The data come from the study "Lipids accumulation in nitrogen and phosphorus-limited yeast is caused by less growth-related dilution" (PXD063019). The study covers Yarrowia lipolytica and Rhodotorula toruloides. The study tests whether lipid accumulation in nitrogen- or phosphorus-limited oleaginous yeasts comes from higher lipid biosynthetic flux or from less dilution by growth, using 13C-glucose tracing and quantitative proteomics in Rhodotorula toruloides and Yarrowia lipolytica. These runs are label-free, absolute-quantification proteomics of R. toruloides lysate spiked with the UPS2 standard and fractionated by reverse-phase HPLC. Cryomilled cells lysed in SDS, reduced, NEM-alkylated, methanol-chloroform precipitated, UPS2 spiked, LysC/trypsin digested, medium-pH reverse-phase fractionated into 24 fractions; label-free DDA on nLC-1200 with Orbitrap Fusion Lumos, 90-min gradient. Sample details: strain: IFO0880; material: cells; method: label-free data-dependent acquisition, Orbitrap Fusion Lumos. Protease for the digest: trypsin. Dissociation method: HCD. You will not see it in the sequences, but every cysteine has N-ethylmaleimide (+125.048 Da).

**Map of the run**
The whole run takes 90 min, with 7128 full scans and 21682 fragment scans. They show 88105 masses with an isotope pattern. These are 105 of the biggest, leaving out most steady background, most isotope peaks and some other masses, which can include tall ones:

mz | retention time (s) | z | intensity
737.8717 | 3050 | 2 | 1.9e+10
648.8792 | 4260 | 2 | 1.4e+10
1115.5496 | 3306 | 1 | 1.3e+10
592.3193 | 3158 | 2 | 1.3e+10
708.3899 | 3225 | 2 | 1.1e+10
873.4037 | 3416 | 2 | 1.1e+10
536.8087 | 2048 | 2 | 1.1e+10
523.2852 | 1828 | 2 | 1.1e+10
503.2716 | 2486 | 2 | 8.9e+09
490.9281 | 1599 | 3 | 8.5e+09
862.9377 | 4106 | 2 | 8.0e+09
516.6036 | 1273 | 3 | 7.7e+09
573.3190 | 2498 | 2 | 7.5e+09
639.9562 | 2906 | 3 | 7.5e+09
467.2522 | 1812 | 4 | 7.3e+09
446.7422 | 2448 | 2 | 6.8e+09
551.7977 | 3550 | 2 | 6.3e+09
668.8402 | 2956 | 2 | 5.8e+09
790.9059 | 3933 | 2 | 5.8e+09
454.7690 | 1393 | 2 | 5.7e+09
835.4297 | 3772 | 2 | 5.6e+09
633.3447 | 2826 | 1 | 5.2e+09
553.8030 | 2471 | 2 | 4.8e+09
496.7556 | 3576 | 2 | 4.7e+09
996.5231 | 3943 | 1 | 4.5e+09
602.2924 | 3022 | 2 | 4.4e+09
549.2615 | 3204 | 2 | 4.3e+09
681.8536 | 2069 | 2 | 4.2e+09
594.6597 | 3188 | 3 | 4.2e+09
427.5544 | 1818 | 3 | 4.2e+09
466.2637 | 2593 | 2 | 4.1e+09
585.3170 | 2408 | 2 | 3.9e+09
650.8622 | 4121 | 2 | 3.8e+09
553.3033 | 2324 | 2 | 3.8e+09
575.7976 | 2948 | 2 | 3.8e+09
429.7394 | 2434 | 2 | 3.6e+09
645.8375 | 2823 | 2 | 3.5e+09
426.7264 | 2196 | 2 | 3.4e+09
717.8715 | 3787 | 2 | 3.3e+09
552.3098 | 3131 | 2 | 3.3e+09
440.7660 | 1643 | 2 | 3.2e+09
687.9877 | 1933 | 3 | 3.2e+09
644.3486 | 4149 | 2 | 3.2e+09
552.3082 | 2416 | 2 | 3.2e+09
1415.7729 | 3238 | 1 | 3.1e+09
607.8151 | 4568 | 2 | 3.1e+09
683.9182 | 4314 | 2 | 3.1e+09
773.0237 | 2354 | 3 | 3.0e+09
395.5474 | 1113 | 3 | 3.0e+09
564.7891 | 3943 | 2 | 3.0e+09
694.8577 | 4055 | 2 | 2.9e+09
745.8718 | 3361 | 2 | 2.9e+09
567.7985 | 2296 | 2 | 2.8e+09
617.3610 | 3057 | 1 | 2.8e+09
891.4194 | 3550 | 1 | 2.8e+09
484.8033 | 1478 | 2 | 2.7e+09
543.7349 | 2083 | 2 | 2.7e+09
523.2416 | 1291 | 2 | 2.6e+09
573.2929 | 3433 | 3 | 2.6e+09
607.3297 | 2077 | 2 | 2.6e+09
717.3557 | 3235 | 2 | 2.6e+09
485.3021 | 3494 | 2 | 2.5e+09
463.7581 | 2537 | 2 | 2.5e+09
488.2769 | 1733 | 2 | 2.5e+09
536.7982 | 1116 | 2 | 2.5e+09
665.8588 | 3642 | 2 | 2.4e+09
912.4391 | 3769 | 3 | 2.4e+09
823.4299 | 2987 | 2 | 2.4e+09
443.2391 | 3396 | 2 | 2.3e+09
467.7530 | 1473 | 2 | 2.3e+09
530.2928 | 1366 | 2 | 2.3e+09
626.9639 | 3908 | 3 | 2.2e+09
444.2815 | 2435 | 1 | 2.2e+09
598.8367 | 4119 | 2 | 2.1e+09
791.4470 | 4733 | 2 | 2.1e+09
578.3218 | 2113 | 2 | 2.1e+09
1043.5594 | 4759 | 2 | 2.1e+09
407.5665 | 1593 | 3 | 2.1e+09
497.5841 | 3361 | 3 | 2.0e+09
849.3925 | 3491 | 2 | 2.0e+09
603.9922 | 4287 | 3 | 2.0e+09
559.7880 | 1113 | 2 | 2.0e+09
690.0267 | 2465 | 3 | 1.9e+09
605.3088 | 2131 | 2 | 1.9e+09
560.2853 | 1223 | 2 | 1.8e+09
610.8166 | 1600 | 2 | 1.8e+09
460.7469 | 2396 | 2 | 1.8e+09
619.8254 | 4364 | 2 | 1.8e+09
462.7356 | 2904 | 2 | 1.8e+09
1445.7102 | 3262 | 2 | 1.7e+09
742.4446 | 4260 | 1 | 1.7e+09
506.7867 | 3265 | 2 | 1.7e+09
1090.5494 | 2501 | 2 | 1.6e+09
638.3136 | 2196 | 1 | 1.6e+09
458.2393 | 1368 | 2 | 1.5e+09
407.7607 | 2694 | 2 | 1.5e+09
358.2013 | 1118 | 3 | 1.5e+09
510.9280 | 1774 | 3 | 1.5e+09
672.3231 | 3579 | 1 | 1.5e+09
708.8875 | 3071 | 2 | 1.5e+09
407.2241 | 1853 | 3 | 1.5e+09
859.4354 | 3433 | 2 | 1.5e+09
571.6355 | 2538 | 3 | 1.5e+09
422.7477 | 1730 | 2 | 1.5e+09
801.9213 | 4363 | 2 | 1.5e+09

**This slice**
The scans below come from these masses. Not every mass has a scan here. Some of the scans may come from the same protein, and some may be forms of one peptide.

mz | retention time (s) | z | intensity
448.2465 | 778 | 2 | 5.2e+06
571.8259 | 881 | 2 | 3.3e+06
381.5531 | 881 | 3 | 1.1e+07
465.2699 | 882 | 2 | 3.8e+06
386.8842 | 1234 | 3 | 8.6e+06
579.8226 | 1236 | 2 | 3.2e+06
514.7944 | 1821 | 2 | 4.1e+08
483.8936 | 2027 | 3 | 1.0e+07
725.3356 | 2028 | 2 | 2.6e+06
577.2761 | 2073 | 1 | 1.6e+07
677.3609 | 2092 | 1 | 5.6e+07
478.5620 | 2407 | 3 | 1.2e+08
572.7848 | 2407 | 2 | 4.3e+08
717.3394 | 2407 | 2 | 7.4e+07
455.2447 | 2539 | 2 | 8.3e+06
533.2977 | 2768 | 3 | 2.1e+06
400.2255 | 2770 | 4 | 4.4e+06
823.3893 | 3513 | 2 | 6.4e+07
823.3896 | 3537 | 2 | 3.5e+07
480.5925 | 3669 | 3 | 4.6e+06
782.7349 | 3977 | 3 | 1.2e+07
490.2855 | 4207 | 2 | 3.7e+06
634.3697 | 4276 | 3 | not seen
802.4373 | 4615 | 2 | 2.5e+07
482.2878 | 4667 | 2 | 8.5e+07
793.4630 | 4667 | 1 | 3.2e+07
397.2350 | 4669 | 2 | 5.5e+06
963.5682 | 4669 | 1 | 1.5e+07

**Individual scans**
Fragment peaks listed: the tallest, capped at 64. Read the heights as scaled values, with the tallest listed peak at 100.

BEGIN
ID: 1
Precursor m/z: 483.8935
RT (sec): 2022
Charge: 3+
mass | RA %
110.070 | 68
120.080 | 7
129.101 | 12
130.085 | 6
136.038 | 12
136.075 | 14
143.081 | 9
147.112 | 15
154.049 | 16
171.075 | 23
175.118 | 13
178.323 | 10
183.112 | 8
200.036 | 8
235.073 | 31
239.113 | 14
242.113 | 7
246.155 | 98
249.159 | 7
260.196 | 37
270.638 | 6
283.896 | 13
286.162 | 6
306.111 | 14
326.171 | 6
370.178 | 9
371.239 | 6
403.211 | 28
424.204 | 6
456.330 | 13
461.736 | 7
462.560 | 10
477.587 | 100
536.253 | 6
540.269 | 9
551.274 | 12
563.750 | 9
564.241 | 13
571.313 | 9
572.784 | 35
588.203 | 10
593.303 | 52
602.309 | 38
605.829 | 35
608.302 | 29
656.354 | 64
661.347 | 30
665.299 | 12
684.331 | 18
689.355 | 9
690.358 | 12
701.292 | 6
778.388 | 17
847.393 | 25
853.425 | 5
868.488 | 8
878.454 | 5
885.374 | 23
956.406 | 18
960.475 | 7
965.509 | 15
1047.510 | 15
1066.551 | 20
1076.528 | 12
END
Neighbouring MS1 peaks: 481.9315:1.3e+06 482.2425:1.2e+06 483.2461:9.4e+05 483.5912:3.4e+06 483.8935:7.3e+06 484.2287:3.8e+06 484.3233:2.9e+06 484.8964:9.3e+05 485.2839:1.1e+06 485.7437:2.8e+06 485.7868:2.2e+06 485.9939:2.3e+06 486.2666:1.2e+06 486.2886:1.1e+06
Call: SM(ox)APSIYGHDDIK (prob. 99%)
Interpreted peaks: {"imm. H": 110.070, "y1-18": 129.101, "y1-17": 130.085, "imm. Y": 136.075, "y1": 147.112, "b2-64": 171.075, "b2": 235.073, "b3-64": 242.113, "y2": 260.196, "b3": 306.111, "y7^2+": 424.204, "parent-64^3+": 462.560, "y10^2+": 572.784, "y11^2+": 608.302, "y6": 684.331, "y7": 847.393, "y8": 960.475, "y9": 1047.510}

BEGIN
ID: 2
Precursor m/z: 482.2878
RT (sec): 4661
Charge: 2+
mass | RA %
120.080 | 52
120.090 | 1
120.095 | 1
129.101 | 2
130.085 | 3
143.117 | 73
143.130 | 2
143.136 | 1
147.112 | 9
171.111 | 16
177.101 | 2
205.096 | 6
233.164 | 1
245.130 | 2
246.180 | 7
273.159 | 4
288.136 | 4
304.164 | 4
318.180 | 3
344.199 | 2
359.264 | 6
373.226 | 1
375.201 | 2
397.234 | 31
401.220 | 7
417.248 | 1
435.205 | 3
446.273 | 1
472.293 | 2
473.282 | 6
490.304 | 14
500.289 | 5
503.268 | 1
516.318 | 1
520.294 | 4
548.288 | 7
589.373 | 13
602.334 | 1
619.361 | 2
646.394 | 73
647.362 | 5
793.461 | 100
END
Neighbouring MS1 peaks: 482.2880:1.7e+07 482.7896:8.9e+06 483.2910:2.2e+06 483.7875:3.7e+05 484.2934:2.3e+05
Call: GLFGVMLVK (prob. 99%)
Interpreted peaks: {"imm. F": 120.080, "y1-18": 129.101, "y1-17": 130.085, "a2": 143.117, "y1": 147.112, "b2": 171.111, "int. FG-28": 177.101, "int. FG": 205.096, "int. ML": 245.130, "y2": 246.180, "int. GVM": 288.136, "int. FGV": 304.164, "b3": 318.180, "int. VML": 344.199, "y3": 359.264, "b4": 375.201, "y7^2+": 397.234, "int. GVML": 401.220, "int. LFGV": 417.248, "int. FGVM": 435.205, "y4-18": 472.293, "parent-18^2+": 473.282, "y4": 490.304, "y5": 589.373, "y6": 646.394, "y7": 793.461}

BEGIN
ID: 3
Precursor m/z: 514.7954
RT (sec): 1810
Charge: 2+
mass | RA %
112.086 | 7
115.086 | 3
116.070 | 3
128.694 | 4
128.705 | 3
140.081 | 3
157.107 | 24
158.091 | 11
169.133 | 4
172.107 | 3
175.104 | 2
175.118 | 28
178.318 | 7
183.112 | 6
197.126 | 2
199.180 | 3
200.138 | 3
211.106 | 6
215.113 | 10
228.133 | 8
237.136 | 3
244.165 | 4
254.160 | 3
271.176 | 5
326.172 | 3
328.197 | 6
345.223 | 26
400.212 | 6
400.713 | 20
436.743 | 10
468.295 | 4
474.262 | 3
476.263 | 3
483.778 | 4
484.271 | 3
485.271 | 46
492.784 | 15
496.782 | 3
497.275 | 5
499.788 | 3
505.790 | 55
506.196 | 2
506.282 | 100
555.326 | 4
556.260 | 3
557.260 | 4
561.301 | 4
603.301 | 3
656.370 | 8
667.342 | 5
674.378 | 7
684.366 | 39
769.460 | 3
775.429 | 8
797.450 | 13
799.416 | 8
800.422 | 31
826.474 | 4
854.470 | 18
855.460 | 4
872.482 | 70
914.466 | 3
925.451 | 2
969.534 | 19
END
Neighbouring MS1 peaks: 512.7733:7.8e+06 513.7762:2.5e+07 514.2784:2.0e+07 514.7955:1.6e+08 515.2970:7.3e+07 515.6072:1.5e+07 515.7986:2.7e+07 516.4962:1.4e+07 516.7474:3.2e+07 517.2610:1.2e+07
Call: RPTLSELGR (prob. 99%)
Interpreted peaks: {"imm. R-17": 112.086, "y1-18": 157.107, "y1-17": 158.091, "y1": 175.118, "y2-17": 215.113, "b2-17": 237.136, "b2": 254.160, "y3-17": 328.197, "y3": 345.223, "y8^2+": 436.743, "b4": 468.295, "y4": 474.262, "parent-18^2+": 505.790, "parent-17^2+": 506.282, "b5": 555.326, "y5": 561.301, "y6-18": 656.370, "b6-17": 667.342, "y6": 674.378, "b6": 684.366, "a7": 769.460, "y7": 775.429, "b7": 797.450, "a8": 826.474, "b8": 854.470, "y8-17": 855.460, "y8": 872.482}

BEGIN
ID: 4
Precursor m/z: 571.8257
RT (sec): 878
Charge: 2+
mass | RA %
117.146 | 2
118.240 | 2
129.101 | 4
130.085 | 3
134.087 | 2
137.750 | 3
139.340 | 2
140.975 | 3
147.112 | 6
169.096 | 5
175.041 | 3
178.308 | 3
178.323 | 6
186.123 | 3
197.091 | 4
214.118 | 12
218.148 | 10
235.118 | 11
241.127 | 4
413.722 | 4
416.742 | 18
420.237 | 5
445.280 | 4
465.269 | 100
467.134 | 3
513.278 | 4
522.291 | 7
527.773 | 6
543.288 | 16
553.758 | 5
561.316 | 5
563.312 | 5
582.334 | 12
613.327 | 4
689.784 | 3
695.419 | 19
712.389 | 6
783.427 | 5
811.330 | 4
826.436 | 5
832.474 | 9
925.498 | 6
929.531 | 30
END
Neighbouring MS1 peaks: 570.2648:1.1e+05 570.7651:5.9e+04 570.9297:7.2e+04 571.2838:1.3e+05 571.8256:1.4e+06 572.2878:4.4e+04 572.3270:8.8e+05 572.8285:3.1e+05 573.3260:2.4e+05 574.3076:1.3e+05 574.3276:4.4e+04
Call: VNPHIHQVAK (prob. 99%)
Interpreted peaks: {"y1-18": 129.101, "y1-17": 130.085, "y1": 147.112, "a2": 186.123, "b2-17": 197.091, "b2": 214.118, "y2": 218.148, "int. PH": 235.118, "b7^2+": 413.722, "y7^2+": 416.742, "y4": 445.280, "y8^2+": 465.269, "y9^2+": 522.291, "b5": 561.316, "parent-17^2+": 563.312, "y5": 582.334, "y6": 695.419, "int. PHIHQV": 712.389, "b7": 826.436, "y7": 832.474, "b8": 925.498, "y8": 929.531}

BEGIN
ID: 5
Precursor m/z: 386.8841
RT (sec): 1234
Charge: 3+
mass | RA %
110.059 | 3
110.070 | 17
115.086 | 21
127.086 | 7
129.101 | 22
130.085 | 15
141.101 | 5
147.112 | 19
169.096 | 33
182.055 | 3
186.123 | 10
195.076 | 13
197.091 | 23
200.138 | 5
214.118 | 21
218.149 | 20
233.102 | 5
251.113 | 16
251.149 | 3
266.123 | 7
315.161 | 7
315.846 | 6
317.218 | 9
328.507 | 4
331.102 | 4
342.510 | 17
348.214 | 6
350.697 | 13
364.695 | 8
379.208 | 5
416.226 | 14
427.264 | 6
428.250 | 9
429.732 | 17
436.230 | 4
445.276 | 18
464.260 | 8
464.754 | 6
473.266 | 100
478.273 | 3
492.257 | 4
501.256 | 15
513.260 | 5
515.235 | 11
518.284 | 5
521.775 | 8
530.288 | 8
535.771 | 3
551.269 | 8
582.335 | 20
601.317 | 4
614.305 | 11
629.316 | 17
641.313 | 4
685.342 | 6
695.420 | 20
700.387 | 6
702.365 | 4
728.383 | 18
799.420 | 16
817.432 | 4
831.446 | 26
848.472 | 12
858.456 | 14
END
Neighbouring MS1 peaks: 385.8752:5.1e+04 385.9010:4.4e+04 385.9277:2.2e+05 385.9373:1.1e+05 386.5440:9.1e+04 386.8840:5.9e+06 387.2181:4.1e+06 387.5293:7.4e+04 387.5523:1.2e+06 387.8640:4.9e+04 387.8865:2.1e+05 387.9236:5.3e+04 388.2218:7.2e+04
Against scan 4, the neutral mass is about 15.99 Da heavier. Recurring here: that scan's b2, y1, y2, y4, y5 and y6. Shifted by that mass, divided by the ion's charge: that scan's y7 to 848.472, y8^2+ to 473.266, y9^2+ to 530.288.
Call: VNPH(ox)IHQVAK (prob. 90%)
Interpreted peaks: {"imm. H": 110.070, "y1-18": 129.101, "y1-17": 130.085, "y1": 147.112, "a2": 186.123, "b2-17": 197.091, "y2-18": 200.138, "b2": 214.118, "y2": 218.149, "int. PH(ox)": 251.113, "int. IH": 251.149, "int. HQ": 266.123, "y8^3+": 315.846, "y3": 317.218, "y6^2+": 348.214, "int. IHQ": 379.208, "y7-17^2+": 416.226, "y4-18": 427.264, "y4-17": 428.250, "int. HQVA": 436.230, "y4": 445.276, "y8-17^2+": 464.754, "y8^2+": 473.266, "int. IHQV": 478.273, "int. PH(ox)IH": 501.256, "y9-17^2+": 521.775, "y9^2+": 530.288, "y5": 582.335, "int. PH(ox)IHQ": 629.316, "y6": 695.420, "int. PH(ox)IHQV": 728.383, "y7-17": 831.446, "y7": 848.472}

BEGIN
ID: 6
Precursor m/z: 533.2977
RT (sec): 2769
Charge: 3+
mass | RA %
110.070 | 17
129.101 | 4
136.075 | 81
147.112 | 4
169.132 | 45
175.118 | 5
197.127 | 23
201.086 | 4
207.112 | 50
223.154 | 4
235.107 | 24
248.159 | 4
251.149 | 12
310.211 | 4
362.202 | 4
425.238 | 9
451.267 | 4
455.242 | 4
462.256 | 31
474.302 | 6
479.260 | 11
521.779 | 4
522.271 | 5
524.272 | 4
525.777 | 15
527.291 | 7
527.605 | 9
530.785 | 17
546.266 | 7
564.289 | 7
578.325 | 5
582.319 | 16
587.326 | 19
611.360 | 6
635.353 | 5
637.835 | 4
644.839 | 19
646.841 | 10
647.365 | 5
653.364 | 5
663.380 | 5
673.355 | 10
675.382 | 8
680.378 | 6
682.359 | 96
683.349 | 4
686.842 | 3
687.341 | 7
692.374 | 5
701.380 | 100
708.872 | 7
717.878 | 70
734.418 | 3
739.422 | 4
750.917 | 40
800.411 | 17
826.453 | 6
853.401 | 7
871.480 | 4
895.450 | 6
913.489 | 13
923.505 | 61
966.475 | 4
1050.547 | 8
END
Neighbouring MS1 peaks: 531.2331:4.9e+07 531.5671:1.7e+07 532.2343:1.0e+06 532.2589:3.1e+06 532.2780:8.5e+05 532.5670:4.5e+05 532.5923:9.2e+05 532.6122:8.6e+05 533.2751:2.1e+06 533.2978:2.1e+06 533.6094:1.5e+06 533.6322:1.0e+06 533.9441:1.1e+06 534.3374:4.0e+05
Call: PVLDLHPSQHSVLR (prob. 99%)
Interpreted peaks: {"imm. H": 110.070, "a2": 169.132, "y1": 175.118, "b2": 197.127, "int. LH-28": 223.154, "int. LH": 251.149, "b3": 310.211, "b4": 425.238, "y8^2+": 462.256, "y4": 474.302, "int. LDLH": 479.260, "y9-18^2+": 521.779, "y9-17^2+": 522.271, "parent-18^3+": 527.291, "y9^2+": 530.785, "y10-18^2+": 578.325, "y10^2+": 587.326, "y5": 611.360, "y11^2+": 644.839, "b12-18^2+": 646.841, "b6": 675.382, "y12-18^2+": 692.374, "y12^2+": 701.380, "y6": 739.422, "y13^2+": 750.917, "y7": 826.453, "y8": 923.505}

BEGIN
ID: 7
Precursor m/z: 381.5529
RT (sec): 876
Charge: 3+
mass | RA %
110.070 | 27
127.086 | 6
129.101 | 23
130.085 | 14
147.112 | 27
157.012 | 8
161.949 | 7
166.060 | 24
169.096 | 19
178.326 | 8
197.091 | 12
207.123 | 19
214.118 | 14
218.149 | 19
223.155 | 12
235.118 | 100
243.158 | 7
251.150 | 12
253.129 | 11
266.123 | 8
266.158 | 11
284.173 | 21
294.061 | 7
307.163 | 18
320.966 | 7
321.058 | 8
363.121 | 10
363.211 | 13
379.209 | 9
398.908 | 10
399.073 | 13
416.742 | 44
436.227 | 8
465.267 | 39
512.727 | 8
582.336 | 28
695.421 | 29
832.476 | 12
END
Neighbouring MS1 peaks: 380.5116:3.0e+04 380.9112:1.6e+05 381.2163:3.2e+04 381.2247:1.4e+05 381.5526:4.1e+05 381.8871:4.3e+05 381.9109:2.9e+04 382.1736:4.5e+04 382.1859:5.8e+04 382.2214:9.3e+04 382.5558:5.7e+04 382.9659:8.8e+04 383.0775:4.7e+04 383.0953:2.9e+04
Same neutral mass as scan 4, in a different charge state and at about the same time. Shared peaks include that scan's b2, y1, y2, y5, y6, y7, y7^2+ and y8^2+.
Call: VNPHIHQVAK (prob. 99%)
Interpreted peaks: {"imm. H": 110.070, "y1-18": 129.101, "y1-17": 130.085, "y1": 147.112, "b2-17": 197.091, "b2": 214.118, "y2": 218.149, "int. IHQ": 379.209, "y7^2+": 416.742, "int. HQVA": 436.227, "y8^2+": 465.267, "y5": 582.336, "y6": 695.421, "y7": 832.476}

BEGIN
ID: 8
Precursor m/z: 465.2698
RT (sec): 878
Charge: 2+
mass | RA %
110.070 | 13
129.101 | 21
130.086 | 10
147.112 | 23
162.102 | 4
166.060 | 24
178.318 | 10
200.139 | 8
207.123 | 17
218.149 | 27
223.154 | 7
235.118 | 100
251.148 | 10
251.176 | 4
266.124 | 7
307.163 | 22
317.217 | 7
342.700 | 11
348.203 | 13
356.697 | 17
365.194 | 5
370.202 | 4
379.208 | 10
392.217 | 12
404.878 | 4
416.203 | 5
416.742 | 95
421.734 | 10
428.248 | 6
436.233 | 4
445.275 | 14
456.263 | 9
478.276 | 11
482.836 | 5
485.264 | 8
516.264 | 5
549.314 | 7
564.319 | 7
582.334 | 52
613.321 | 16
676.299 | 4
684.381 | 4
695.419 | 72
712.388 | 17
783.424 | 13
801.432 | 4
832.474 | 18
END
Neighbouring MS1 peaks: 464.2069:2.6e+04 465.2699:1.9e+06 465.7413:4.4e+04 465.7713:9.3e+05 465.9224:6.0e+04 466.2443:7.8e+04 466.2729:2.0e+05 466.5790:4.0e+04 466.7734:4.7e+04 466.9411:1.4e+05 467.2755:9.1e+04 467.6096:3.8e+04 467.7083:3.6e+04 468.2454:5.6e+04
Against scan 4, the neutral mass is about 213.11 Da lighter. The two peak together, so the shorter may have broken off the longer in the ion source. Recurring here: that scan's y1, y2, y4, y5, y6, y7 and y7^2+. Shifted by that mass, divided by the ion's charge: scan 4's b5 to 348.203 (b3 here), b7 to 613.321 (b5 here), b7^2+ to 307.163 (b5^2+ here), b8 to 712.388 (b6 here).
Call: PHIHQVAK (prob. 99%)
Interpreted peaks: {"imm. H": 110.070, "y1-18": 129.101, "y1-17": 130.086, "y1": 147.112, "y2-18": 200.139, "a2": 207.123, "y2": 218.149, "int. HI-28": 223.154, "b2": 235.118, "int. HI": 251.148, "int. HQ": 266.124, "b5^2+": 307.163, "y3": 317.217, "b3": 348.203, "b6^2+": 356.697, "int. HQV": 365.194, "int. IHQ": 379.208, "b7^2+": 392.217, "y7^2+": 416.742, "y4-17": 428.248, "int. HQVA": 436.233, "y4": 445.275, "parent-18^2+": 456.263, "int. IHQV": 478.276, "b4": 485.264, "int. HIHQ": 516.264, "y5": 582.334, "b5": 613.321, "y6": 695.419, "b6": 712.388, "b7": 783.424, "y7": 832.474}

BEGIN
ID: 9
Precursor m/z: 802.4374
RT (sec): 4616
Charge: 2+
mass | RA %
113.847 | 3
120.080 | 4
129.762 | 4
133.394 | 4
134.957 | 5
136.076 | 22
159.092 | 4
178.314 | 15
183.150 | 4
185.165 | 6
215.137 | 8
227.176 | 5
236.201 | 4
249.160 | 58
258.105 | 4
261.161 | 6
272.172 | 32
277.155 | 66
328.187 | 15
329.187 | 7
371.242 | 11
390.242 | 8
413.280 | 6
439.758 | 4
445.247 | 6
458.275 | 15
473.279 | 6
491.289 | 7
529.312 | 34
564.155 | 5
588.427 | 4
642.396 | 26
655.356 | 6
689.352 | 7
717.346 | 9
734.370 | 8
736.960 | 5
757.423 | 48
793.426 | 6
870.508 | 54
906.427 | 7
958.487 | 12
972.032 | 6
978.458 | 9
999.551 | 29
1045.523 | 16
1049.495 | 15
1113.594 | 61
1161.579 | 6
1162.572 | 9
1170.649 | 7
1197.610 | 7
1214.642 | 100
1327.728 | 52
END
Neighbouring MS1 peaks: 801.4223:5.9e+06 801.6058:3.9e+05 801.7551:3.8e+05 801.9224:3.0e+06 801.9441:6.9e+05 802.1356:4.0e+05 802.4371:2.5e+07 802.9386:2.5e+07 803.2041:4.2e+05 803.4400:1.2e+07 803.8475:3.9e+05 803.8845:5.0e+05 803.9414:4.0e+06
Call: YLLTNELDIASVPR (prob. 99%)
Interpreted peaks: {"imm. Y": 136.076, "int. LL": 227.176, "a2": 249.160, "y2": 272.172, "b2": 277.155, "y3": 371.242, "b3": 390.242, "y4": 458.275, "b4-18": 473.279, "b4": 491.289, "y5": 529.312, "y6": 642.396, "y12-18^2+": 655.356, "b6-17": 717.346, "b6": 734.370, "y7": 757.423, "y8": 870.508, "y9": 999.551, "y10": 1113.594, "y11-17": 1197.610, "y11": 1214.642, "y12": 1327.728}

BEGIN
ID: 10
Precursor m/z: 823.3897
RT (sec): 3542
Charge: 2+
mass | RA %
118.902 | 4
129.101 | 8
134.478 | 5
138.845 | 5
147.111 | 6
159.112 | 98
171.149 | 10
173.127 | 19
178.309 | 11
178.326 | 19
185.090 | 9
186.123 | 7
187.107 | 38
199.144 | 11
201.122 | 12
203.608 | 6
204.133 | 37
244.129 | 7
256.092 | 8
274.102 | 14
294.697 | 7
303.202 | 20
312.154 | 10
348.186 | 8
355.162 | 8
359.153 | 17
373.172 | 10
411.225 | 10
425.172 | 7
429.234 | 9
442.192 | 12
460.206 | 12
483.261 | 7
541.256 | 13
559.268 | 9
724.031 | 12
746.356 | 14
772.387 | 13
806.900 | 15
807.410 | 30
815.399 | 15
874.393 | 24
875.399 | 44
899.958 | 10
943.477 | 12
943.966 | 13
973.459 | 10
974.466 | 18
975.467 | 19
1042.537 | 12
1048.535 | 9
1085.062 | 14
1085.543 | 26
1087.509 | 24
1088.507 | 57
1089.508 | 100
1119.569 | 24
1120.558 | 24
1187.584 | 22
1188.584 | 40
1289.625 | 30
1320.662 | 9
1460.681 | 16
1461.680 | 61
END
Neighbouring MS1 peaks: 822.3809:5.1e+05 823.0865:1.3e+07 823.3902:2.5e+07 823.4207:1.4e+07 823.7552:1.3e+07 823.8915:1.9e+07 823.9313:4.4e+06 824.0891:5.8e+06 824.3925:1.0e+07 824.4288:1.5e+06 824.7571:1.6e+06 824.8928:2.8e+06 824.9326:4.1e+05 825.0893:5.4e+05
Call: SVGDTVNVECDVVGK (prob. 99%)
Interpreted peaks: {"y1-18": 129.101, "y1": 147.111, "a2": 159.112, "y2-18": 186.123, "b2": 187.107, "y2": 204.133, "b3": 244.129, "int. GDT-18": 256.092, "int. GDT": 274.102, "y3": 303.202, "b4": 359.153, "int. VGDT": 373.172, "b5-18": 442.192, "b5": 460.206, "b6-18": 541.256, "b6": 559.268, "b8": 772.387, "y7": 874.393, "y8": 973.459, "y9": 1087.509}

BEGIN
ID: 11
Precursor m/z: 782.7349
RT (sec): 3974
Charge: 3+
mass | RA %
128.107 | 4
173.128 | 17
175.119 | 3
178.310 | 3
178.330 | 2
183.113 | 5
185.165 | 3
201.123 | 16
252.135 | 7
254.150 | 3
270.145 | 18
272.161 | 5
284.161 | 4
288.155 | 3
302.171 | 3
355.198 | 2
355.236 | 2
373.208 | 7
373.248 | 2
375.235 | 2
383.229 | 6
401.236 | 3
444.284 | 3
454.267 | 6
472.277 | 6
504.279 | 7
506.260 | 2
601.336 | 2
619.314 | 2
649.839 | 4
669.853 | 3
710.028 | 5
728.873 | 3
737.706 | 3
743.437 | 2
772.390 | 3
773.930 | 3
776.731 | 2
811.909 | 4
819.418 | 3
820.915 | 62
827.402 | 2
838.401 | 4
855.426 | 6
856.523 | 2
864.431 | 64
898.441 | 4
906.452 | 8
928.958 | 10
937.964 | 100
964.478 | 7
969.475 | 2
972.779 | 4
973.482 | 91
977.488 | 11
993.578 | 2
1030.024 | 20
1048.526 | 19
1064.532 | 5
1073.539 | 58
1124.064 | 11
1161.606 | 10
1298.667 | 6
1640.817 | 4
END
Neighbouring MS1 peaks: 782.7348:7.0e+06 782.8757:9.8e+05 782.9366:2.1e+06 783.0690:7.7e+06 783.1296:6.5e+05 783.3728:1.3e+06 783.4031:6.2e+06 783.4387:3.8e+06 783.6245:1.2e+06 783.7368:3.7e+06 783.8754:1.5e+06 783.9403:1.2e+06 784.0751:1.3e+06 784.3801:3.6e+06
Call: VTSLAFSPSGTHLAASSLDESIR (prob. 99%)
Interpreted peaks: {"a2": 173.128, "y1": 175.119, "b2-18": 183.113, "b2": 201.123, "int. SLA-18": 254.150, "b3-18": 270.145, "int. SLA": 272.161, "int. TSL-18": 284.161, "b3": 288.155, "int. TSL": 302.171, "int. TSLA": 373.208, "y3": 375.235, "b4-18": 383.229, "b4": 401.236, "a5": 444.284, "b5-18": 454.267, "b5": 472.277, "y4": 504.279, "b6-18": 601.336, "b13^2+": 649.839, "y14^2+": 728.873, "y15^2+": 772.390, "parent-18^3+": 776.731, "y16-18^2+": 811.909, "y7": 819.418, "y16^2+": 820.915, "y17-18^2+": 855.426, "y17^2+": 864.431, "y8": 906.452, "y18-18^2+": 928.958, "y18^2+": 937.964, "y19-18^2+": 964.478, "y19^2+": 973.482, "y9": 977.488, "y20^2+": 1030.024, "b11": 1048.526, "y21-18^2+": 1064.532, "y21^2+": 1073.539, "y22^2+": 1124.064, "y11": 1161.606, "b13": 1298.667, "y16": 1640.817}

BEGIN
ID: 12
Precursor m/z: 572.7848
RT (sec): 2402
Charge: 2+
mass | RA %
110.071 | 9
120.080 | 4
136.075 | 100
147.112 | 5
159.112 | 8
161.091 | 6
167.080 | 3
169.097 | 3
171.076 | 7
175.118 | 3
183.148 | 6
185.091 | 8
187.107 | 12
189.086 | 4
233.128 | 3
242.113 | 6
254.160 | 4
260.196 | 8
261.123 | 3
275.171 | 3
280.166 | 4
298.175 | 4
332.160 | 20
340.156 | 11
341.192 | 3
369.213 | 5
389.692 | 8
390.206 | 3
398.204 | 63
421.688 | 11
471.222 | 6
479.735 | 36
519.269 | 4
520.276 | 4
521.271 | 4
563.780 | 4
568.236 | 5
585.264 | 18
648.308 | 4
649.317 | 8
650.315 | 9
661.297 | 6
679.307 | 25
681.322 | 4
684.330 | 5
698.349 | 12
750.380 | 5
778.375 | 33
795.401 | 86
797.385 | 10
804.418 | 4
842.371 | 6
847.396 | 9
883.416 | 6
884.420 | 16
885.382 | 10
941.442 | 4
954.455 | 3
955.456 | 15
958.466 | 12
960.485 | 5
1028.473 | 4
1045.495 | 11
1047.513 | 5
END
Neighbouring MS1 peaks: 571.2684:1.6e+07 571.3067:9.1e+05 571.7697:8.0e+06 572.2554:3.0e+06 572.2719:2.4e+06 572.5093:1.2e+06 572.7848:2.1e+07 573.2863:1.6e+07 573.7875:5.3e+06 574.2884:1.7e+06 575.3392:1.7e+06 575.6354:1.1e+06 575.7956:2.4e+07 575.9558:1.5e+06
Against scan 1, this peptide measures about 305.10 Da lighter. Shared peaks include that scan's y1, y2, y6, y7, y8 and y9.
Call: PSIYGHDDIK (prob. 75%) / none of these (prob. 25%)
Interpreted peaks: {"imm. H": 110.071, "imm. Y": 136.075, "y1": 147.112, "b2-18": 167.080, "b2": 185.091, "y2": 260.196, "b3-18": 280.166, "b3": 298.175, "parent-18^2+": 563.780, "y6": 684.330, "y7": 847.396, "b8": 885.382, "y8": 960.485, "y9": 1047.513}

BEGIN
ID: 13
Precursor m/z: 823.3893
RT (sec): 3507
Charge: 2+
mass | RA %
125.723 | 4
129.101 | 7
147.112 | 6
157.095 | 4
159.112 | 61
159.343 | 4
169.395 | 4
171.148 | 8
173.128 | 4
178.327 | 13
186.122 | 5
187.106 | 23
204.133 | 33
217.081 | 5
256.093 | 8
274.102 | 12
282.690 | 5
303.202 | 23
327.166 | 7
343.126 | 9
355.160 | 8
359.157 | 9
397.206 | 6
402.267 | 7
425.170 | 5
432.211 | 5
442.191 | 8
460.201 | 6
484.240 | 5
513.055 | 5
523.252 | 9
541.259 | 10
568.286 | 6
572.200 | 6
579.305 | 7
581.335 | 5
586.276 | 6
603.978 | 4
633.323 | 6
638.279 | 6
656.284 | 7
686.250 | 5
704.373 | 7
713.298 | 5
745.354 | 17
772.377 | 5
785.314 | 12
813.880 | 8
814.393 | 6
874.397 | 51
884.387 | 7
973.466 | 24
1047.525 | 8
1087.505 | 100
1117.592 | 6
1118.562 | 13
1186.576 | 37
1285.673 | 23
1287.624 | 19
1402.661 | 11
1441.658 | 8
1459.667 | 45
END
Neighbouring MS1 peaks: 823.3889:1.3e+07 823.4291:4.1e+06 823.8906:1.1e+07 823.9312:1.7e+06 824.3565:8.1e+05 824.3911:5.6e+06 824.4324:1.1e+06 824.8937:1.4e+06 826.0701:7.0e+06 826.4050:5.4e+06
The same precursor as scan 10. Recurring here: that scan's b5, b8, y1, y2, y3, y7, y8 and y9.
Call: SVGDTVNVECDVVGK (prob. 99%)
Interpreted peaks: {"y1-18": 129.101, "y1": 147.112, "int. VG": 157.095, "a2": 159.112, "y2-18": 186.122, "b2": 187.106, "y2": 204.133, "int. DT": 217.081, "int. GDT-18": 256.093, "int. GDT": 274.102, "y3": 303.202, "b4": 359.157, "y4": 402.267, "a5": 432.211, "b5-18": 442.191, "b5": 460.201, "b6-18": 541.259, "int. VECD": 572.200, "b7-17": 656.284, "y6": 745.354, "b8": 772.377, "parent-18^2+": 814.393, "y7": 874.397, "b9-17": 884.387, "y8": 973.466, "y9": 1087.505, "y10": 1186.576, "y11": 1287.624, "y12": 1402.661, "y13-18": 1441.658, "y13": 1459.667}

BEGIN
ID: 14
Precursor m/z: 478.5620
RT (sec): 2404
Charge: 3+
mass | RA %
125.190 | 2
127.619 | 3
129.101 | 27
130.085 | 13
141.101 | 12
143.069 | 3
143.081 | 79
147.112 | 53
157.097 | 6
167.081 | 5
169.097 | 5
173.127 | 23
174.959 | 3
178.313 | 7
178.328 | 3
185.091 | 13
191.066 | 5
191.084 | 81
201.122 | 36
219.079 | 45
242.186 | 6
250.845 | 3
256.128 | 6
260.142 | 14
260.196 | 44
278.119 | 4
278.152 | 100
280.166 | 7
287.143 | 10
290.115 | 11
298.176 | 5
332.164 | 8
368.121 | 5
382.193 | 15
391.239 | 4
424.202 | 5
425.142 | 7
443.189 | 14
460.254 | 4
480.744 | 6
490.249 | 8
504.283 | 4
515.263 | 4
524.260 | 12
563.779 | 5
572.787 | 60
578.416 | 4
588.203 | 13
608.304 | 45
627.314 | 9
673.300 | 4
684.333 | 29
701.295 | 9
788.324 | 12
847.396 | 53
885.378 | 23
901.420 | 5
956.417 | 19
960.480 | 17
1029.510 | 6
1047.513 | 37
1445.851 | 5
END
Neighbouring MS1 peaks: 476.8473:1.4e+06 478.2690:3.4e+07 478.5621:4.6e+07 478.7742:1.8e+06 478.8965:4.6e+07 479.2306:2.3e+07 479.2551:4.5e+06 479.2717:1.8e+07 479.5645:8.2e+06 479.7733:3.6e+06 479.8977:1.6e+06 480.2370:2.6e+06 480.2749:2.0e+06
Against scan 1, the neutral mass is about 15.99 Da lighter. The peaks in common include scan 1's y2, y6, y7, y7^2+, y8, y9, y10^2+ and y11^2+. Moved by the same mass: that scan's b2 to 219.079, b3 to 290.115.
Call: SMAPSIYGHDDIK (prob. 99%)
Interpreted peaks: {"y1-18": 129.101, "y1-17": 130.085, "int. AP-28": 141.101, "y1": 147.112, "int. PS-28": 157.097, "int. PS-18": 167.081, "int. AP": 169.097, "int. SI-28": 173.127, "int. PS": 185.091, "a2": 191.084, "int. SI": 201.122, "b2": 219.079, "y2-18": 242.186, "int. APS": 256.128, "y2": 260.196, "int. PSI-18": 280.166, "b3": 290.115, "int. PSI": 298.176, "int. HDD": 368.121, "y10^3+": 382.193, "y7^2+": 424.202, "int. GHDD": 425.142, "y8^2+": 480.744, "y4": 490.249, "y9^2+": 524.260, "y10-18^2+": 563.779, "y10^2+": 572.787, "y11^2+": 608.304, "y5": 627.314, "y6": 684.333, "y7": 847.396, "y8": 960.480, "y9-18": 1029.510, "y9": 1047.513}

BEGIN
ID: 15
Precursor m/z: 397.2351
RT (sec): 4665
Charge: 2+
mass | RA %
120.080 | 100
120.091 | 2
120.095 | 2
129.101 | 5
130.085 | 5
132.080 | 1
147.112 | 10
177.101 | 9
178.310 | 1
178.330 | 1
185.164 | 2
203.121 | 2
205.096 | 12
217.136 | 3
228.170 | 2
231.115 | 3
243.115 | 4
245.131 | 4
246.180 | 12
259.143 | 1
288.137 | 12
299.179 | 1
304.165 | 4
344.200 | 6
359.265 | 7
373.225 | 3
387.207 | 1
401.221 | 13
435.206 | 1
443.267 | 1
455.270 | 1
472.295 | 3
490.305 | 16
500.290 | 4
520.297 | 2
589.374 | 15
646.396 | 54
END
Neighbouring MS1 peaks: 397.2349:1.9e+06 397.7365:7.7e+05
Compared with scan 2, the neutral mass is about 170.11 Da lighter. The two peak together, so the shorter may have broken off the longer in the ion source. Shared peaks include scan 2's y1, y2, y3, y4, y5 and y6. Shifted by that mass: that scan's b4 to 205.096 (b2 here).
Call: FGVMLVK (prob. 99%)
Interpreted peaks: {"imm. F": 120.080, "y1-18": 129.101, "y1-17": 130.085, "y1": 147.112, "a2": 177.101, "int. VM-28": 203.121, "b2": 205.096, "int. ML-28": 217.136, "y2-18": 228.170, "int. VM": 231.115, "int. ML": 245.131, "y2": 246.180, "int. GVM": 288.137, "b3": 304.165, "int. VML": 344.200, "y3": 359.265, "int. GVML": 401.221, "b4": 435.206, "int. VMLV": 443.267, "y4-18": 472.295, "y4": 490.305, "y5": 589.374, "y6": 646.396}

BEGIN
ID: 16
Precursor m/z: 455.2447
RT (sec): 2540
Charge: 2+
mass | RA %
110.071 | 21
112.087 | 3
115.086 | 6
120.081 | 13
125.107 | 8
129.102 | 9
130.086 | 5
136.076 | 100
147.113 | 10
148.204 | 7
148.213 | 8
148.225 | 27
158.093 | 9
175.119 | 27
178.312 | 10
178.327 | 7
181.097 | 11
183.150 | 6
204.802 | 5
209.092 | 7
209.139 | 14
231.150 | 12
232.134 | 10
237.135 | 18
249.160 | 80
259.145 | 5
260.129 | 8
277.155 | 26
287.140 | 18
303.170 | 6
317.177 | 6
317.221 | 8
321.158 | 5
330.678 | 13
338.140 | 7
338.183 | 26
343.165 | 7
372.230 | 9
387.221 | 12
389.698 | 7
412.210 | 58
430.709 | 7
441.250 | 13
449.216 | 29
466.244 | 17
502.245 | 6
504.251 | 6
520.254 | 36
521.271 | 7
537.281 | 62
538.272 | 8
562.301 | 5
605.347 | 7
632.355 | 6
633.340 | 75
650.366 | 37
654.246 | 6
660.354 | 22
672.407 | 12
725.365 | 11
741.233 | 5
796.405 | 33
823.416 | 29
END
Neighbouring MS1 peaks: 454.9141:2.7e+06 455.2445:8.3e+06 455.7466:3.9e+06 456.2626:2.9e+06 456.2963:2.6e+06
Call: no reliable match

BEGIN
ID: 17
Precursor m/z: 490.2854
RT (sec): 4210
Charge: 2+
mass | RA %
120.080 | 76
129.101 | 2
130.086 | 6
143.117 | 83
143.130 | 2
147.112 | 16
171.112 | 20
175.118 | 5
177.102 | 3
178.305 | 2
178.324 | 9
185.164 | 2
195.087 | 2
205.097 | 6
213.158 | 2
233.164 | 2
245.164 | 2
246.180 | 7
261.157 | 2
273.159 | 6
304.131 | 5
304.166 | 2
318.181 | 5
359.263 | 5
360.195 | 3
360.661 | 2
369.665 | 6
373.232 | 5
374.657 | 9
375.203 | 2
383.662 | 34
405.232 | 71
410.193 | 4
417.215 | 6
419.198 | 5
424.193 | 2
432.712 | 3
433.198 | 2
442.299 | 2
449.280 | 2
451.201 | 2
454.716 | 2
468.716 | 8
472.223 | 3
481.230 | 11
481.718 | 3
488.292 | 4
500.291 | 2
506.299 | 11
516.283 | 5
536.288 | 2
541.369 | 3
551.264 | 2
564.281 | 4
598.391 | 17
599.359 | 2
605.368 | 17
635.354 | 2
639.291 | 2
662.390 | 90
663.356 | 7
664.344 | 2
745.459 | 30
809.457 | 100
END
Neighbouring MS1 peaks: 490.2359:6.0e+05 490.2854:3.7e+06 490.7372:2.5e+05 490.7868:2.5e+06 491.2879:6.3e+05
Compared with scan 2, this peptide measures about 16.00 Da heavier. Recurring here: that scan's b2, b3, b4, y1, y2 and y3. Shifted by that mass, divided by the ion's charge: scan 2's y4 to 506.299, y5 to 605.368, y6 to 662.390, y7 to 809.457, y7^2+ to 405.232.
Call: GLFGVM(ox)LVK (prob. 99%)
Interpreted peaks: {"imm. F": 120.080, "y1-18": 129.101, "y1-17": 130.086, "a2": 143.117, "y1": 147.112, "b2": 171.112, "int. FG-28": 177.102, "int. LV-28": 185.164, "int. FG": 205.097, "int. LV": 213.158, "int. LF-28": 233.164, "y2": 246.180, "int. LF": 261.157, "int. GVM(ox)": 304.131, "int. FGV": 304.166, "b3": 318.181, "y3": 359.263, "int. VM(ox)L": 360.195, "y7-64^2+": 373.232, "b4": 375.203, "y7^2+": 405.232, "int. GVM(ox)L": 417.215, "y4-64": 442.299, "int. FGVM(ox)": 451.201, "y4-18": 488.292, "y4": 506.299, "y5-64": 541.369, "y6-64": 598.391, "y5": 605.368, "y6": 662.390, "y7-64": 745.459, "y7": 809.457}

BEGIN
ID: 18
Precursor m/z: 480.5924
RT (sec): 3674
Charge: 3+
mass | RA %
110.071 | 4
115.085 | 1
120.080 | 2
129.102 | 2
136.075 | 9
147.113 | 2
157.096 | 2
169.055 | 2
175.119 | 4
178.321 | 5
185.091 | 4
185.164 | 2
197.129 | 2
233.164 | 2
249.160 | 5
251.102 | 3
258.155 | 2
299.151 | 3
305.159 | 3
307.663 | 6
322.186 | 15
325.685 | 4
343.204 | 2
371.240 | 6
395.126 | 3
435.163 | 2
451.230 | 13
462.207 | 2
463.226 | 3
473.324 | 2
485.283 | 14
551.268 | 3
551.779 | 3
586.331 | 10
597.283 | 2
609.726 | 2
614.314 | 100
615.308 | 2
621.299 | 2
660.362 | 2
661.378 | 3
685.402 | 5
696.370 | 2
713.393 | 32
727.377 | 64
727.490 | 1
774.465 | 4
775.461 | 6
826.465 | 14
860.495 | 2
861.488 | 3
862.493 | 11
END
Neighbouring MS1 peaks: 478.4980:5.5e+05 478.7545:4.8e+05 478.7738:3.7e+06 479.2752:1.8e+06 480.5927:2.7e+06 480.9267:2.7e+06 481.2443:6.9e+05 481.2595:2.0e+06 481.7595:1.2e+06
Call: RTINEVLYEFR (prob. 99%)
Interpreted peaks: {"imm. F": 120.080, "imm. Y": 136.075, "y1": 175.119, "b2": 258.155, "b5-17^2+": 299.151, "y2-17": 305.159, "b5^2+": 307.663, "y2": 322.186, "b3": 371.240, "y3": 451.230, "b4": 485.283, "a6": 685.402, "b6-17": 696.370, "b6": 713.393, "y5": 727.377}

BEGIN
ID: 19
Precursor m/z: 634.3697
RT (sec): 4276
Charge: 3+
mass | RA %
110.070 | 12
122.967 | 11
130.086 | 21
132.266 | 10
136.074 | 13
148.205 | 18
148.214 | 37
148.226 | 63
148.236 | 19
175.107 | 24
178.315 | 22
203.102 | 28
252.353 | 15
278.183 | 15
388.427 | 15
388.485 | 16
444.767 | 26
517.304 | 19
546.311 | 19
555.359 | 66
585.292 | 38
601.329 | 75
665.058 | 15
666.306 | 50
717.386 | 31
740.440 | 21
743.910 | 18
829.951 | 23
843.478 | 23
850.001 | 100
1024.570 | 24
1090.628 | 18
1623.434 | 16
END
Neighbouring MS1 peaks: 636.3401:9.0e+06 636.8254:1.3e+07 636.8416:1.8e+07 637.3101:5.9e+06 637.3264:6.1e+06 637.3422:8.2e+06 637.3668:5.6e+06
Call: TTPTLLHLAAAAGQPALVR (prob. 90%)
Interpreted peaks: {"imm. H": 110.070, "a2": 175.107, "b2": 203.102, "y5^2+": 278.183, "y5": 555.359, "y7": 740.440, "y17^2+": 850.001, "b11": 1090.628}

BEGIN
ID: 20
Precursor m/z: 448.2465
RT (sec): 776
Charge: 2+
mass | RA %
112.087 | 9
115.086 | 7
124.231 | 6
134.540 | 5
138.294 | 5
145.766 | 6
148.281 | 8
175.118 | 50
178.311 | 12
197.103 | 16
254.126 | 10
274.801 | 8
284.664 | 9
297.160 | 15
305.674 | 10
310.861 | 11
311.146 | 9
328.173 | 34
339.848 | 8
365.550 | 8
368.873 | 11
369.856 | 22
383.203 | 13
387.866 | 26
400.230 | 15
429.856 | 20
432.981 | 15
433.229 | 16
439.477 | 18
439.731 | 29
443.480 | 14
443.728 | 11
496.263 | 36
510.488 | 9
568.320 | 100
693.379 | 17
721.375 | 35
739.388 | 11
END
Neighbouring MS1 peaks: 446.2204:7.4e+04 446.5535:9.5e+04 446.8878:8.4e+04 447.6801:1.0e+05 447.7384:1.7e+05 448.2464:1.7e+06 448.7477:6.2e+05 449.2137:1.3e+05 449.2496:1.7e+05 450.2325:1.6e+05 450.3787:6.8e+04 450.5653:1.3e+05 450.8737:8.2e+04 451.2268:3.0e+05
Call: no confident match

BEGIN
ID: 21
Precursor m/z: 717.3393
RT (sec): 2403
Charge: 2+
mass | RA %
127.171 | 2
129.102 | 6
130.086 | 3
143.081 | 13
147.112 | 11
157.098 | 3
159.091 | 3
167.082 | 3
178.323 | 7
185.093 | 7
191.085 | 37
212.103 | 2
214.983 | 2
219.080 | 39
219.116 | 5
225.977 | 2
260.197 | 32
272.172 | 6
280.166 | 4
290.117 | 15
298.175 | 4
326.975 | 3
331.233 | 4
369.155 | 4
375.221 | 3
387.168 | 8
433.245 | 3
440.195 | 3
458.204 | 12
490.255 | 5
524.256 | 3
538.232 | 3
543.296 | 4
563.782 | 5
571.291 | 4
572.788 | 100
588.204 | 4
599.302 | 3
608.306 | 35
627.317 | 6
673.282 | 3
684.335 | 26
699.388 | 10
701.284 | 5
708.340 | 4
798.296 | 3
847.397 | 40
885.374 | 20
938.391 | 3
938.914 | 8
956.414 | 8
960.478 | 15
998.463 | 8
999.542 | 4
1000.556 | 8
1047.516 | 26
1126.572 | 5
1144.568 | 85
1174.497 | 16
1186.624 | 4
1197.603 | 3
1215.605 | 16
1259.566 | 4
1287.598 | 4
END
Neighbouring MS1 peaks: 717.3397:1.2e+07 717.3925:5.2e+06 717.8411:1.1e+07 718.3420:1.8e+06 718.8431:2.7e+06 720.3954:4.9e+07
The same neutral mass as scan 14, at another charge and at about the same time. Shared peaks include that scan's y5, y6, y7, y8, y9, y9^2+, y10^2+ and y11^2+.
Call: SMAPSIYGHDDIK (prob. 99%)
Interpreted peaks: {"y1-18": 129.102, "y1-17": 130.086, "y1": 147.112, "int. PS-28": 157.098, "int. PS-18": 167.082, "int. PS": 185.093, "a2": 191.085, "b2": 219.080, "y2": 260.197, "int. PSI-18": 280.166, "b3": 290.117, "int. PSI": 298.175, "b4-18": 369.155, "y3": 375.221, "b4": 387.168, "y4": 490.255, "y9^2+": 524.256, "y10-18^2+": 563.782, "y10^2+": 572.788, "y11-18^2+": 599.302, "y11^2+": 608.306, "y5": 627.317, "y6": 684.335, "parent-18^2+": 708.340, "y7": 847.397, "y8": 960.478, "y9": 1047.516, "y10-18": 1126.572, "y10": 1144.568, "b11": 1174.497, "y11-18": 1197.603, "y11": 1215.605}

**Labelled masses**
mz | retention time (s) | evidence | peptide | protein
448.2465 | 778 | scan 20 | unassigned | -
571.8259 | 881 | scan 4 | VNPHIHQVAK | Small ribosomal subunit protein uS5m (A0A0K3CNY6)
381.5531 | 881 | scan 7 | VNPHIHQVAK | Small ribosomal subunit protein uS5m (A0A0K3CNY6)
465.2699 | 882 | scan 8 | PHIHQVAK | Small ribosomal subunit protein uS5m (A0A0K3CNY6)
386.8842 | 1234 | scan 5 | VNPH(ox)IHQVAK | Small ribosomal subunit protein uS5m (A0A0K3CNY6)
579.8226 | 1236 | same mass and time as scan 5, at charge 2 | VNPH(ox)IHQVAK | Small ribosomal subunit protein uS5m (A0A0K3CNY6)
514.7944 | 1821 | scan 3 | RPTLSELGR | VLRF1 domain-containing protein (A0A0K3CQB2)
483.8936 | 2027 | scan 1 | SM(ox)APSIYGHDDIK | DNA replication licensing factor MCM2 (A0A0K3CL78)
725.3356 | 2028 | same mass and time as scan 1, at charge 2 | SM(ox)APSIYGHDDIK | DNA replication licensing factor MCM2 (A0A0K3CL78)
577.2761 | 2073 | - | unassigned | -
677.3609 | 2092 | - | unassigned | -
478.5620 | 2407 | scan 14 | SMAPSIYGHDDIK | DNA replication licensing factor MCM2 (A0A0K3CL78)
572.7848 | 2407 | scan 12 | PSIYGHDDIK (uncertain) | DNA replication licensing factor MCM2 (A0A0K3CL78), if the peptide is right
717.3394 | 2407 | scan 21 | SMAPSIYGHDDIK | DNA replication licensing factor MCM2 (A0A0K3CL78)
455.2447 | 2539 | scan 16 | unassigned | -
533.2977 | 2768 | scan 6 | PVLDLHPSQHSVLR | Small ribosomal subunit protein uS5m (A0A0K3CNY6)
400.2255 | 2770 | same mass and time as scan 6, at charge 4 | PVLDLHPSQHSVLR | Small ribosomal subunit protein uS5m (A0A0K3CNY6)
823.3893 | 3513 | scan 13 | SVGDTVNVECDVVGK | Riboflavin synthase (A0A2T0AGE6)
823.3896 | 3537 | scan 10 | SVGDTVNVECDVVGK | Riboflavin synthase (A0A2T0AGE6)
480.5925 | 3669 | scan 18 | RTINEVLYEFR | FGENESH: predicted gene_13.232 protein (A0A0K3CTJ5)
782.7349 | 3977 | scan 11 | VTSLAFSPSGTHLAASSLDESIR | Small ribosomal subunit protein uS5m (A0A0K3CNY6)
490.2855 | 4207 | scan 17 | GLFGVM(ox)LVK | Riboflavin synthase (A0A2T0AGE6)
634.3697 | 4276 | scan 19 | TTPTLLHLAAAAGQPALVR | VLRF1 domain-containing protein (A0A0K3CQB2)
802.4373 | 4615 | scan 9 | YLLTNELDIASVPR | FGENESH: predicted gene_13.232 protein (A0A0K3CTJ5)
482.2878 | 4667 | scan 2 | GLFGVMLVK | Riboflavin synthase (A0A2T0AGE6)
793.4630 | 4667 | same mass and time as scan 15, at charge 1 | FGVMLVK | Riboflavin synthase (A0A2T0AGE6)
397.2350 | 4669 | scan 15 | FGVMLVK | Riboflavin synthase (A0A2T0AGE6)
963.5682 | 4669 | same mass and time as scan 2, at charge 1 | GLFGVMLVK | Riboflavin synthase (A0A2T0AGE6)

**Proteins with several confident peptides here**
- Scans 2, 10, 13, 15 and 17: 3 peptides of Riboflavin synthase (AAT19DRAFT_12495, A0A2T0AGE6). These scans cover residues 172-180 and 192-206 of its 246 residues.
- Scans 3 and 19: 2 peptides of VLRF1 domain-containing protein (FGENESH: predicted gene_16.80, A0A0K3CQB2). These scans cover residues 386-394 and 511-529 of its 694 residues.
- Scans 4, 5, 6, 7, 8 and 11: 4 peptides of Small ribosomal subunit protein uS5m (FGENESH: predicted gene_9.98, A0A0K3CNY6). These scans cover residues 90-103, 266-275 and 921-943 of its 992 residues.
- Scans 9 and 18: 2 peptides of FGENESH: predicted gene_13.232 protein (FGENESH: predicted gene_13.232, A0A0K3CTJ5). These scans cover residues 336-349 and 389-399 of its 630 residues.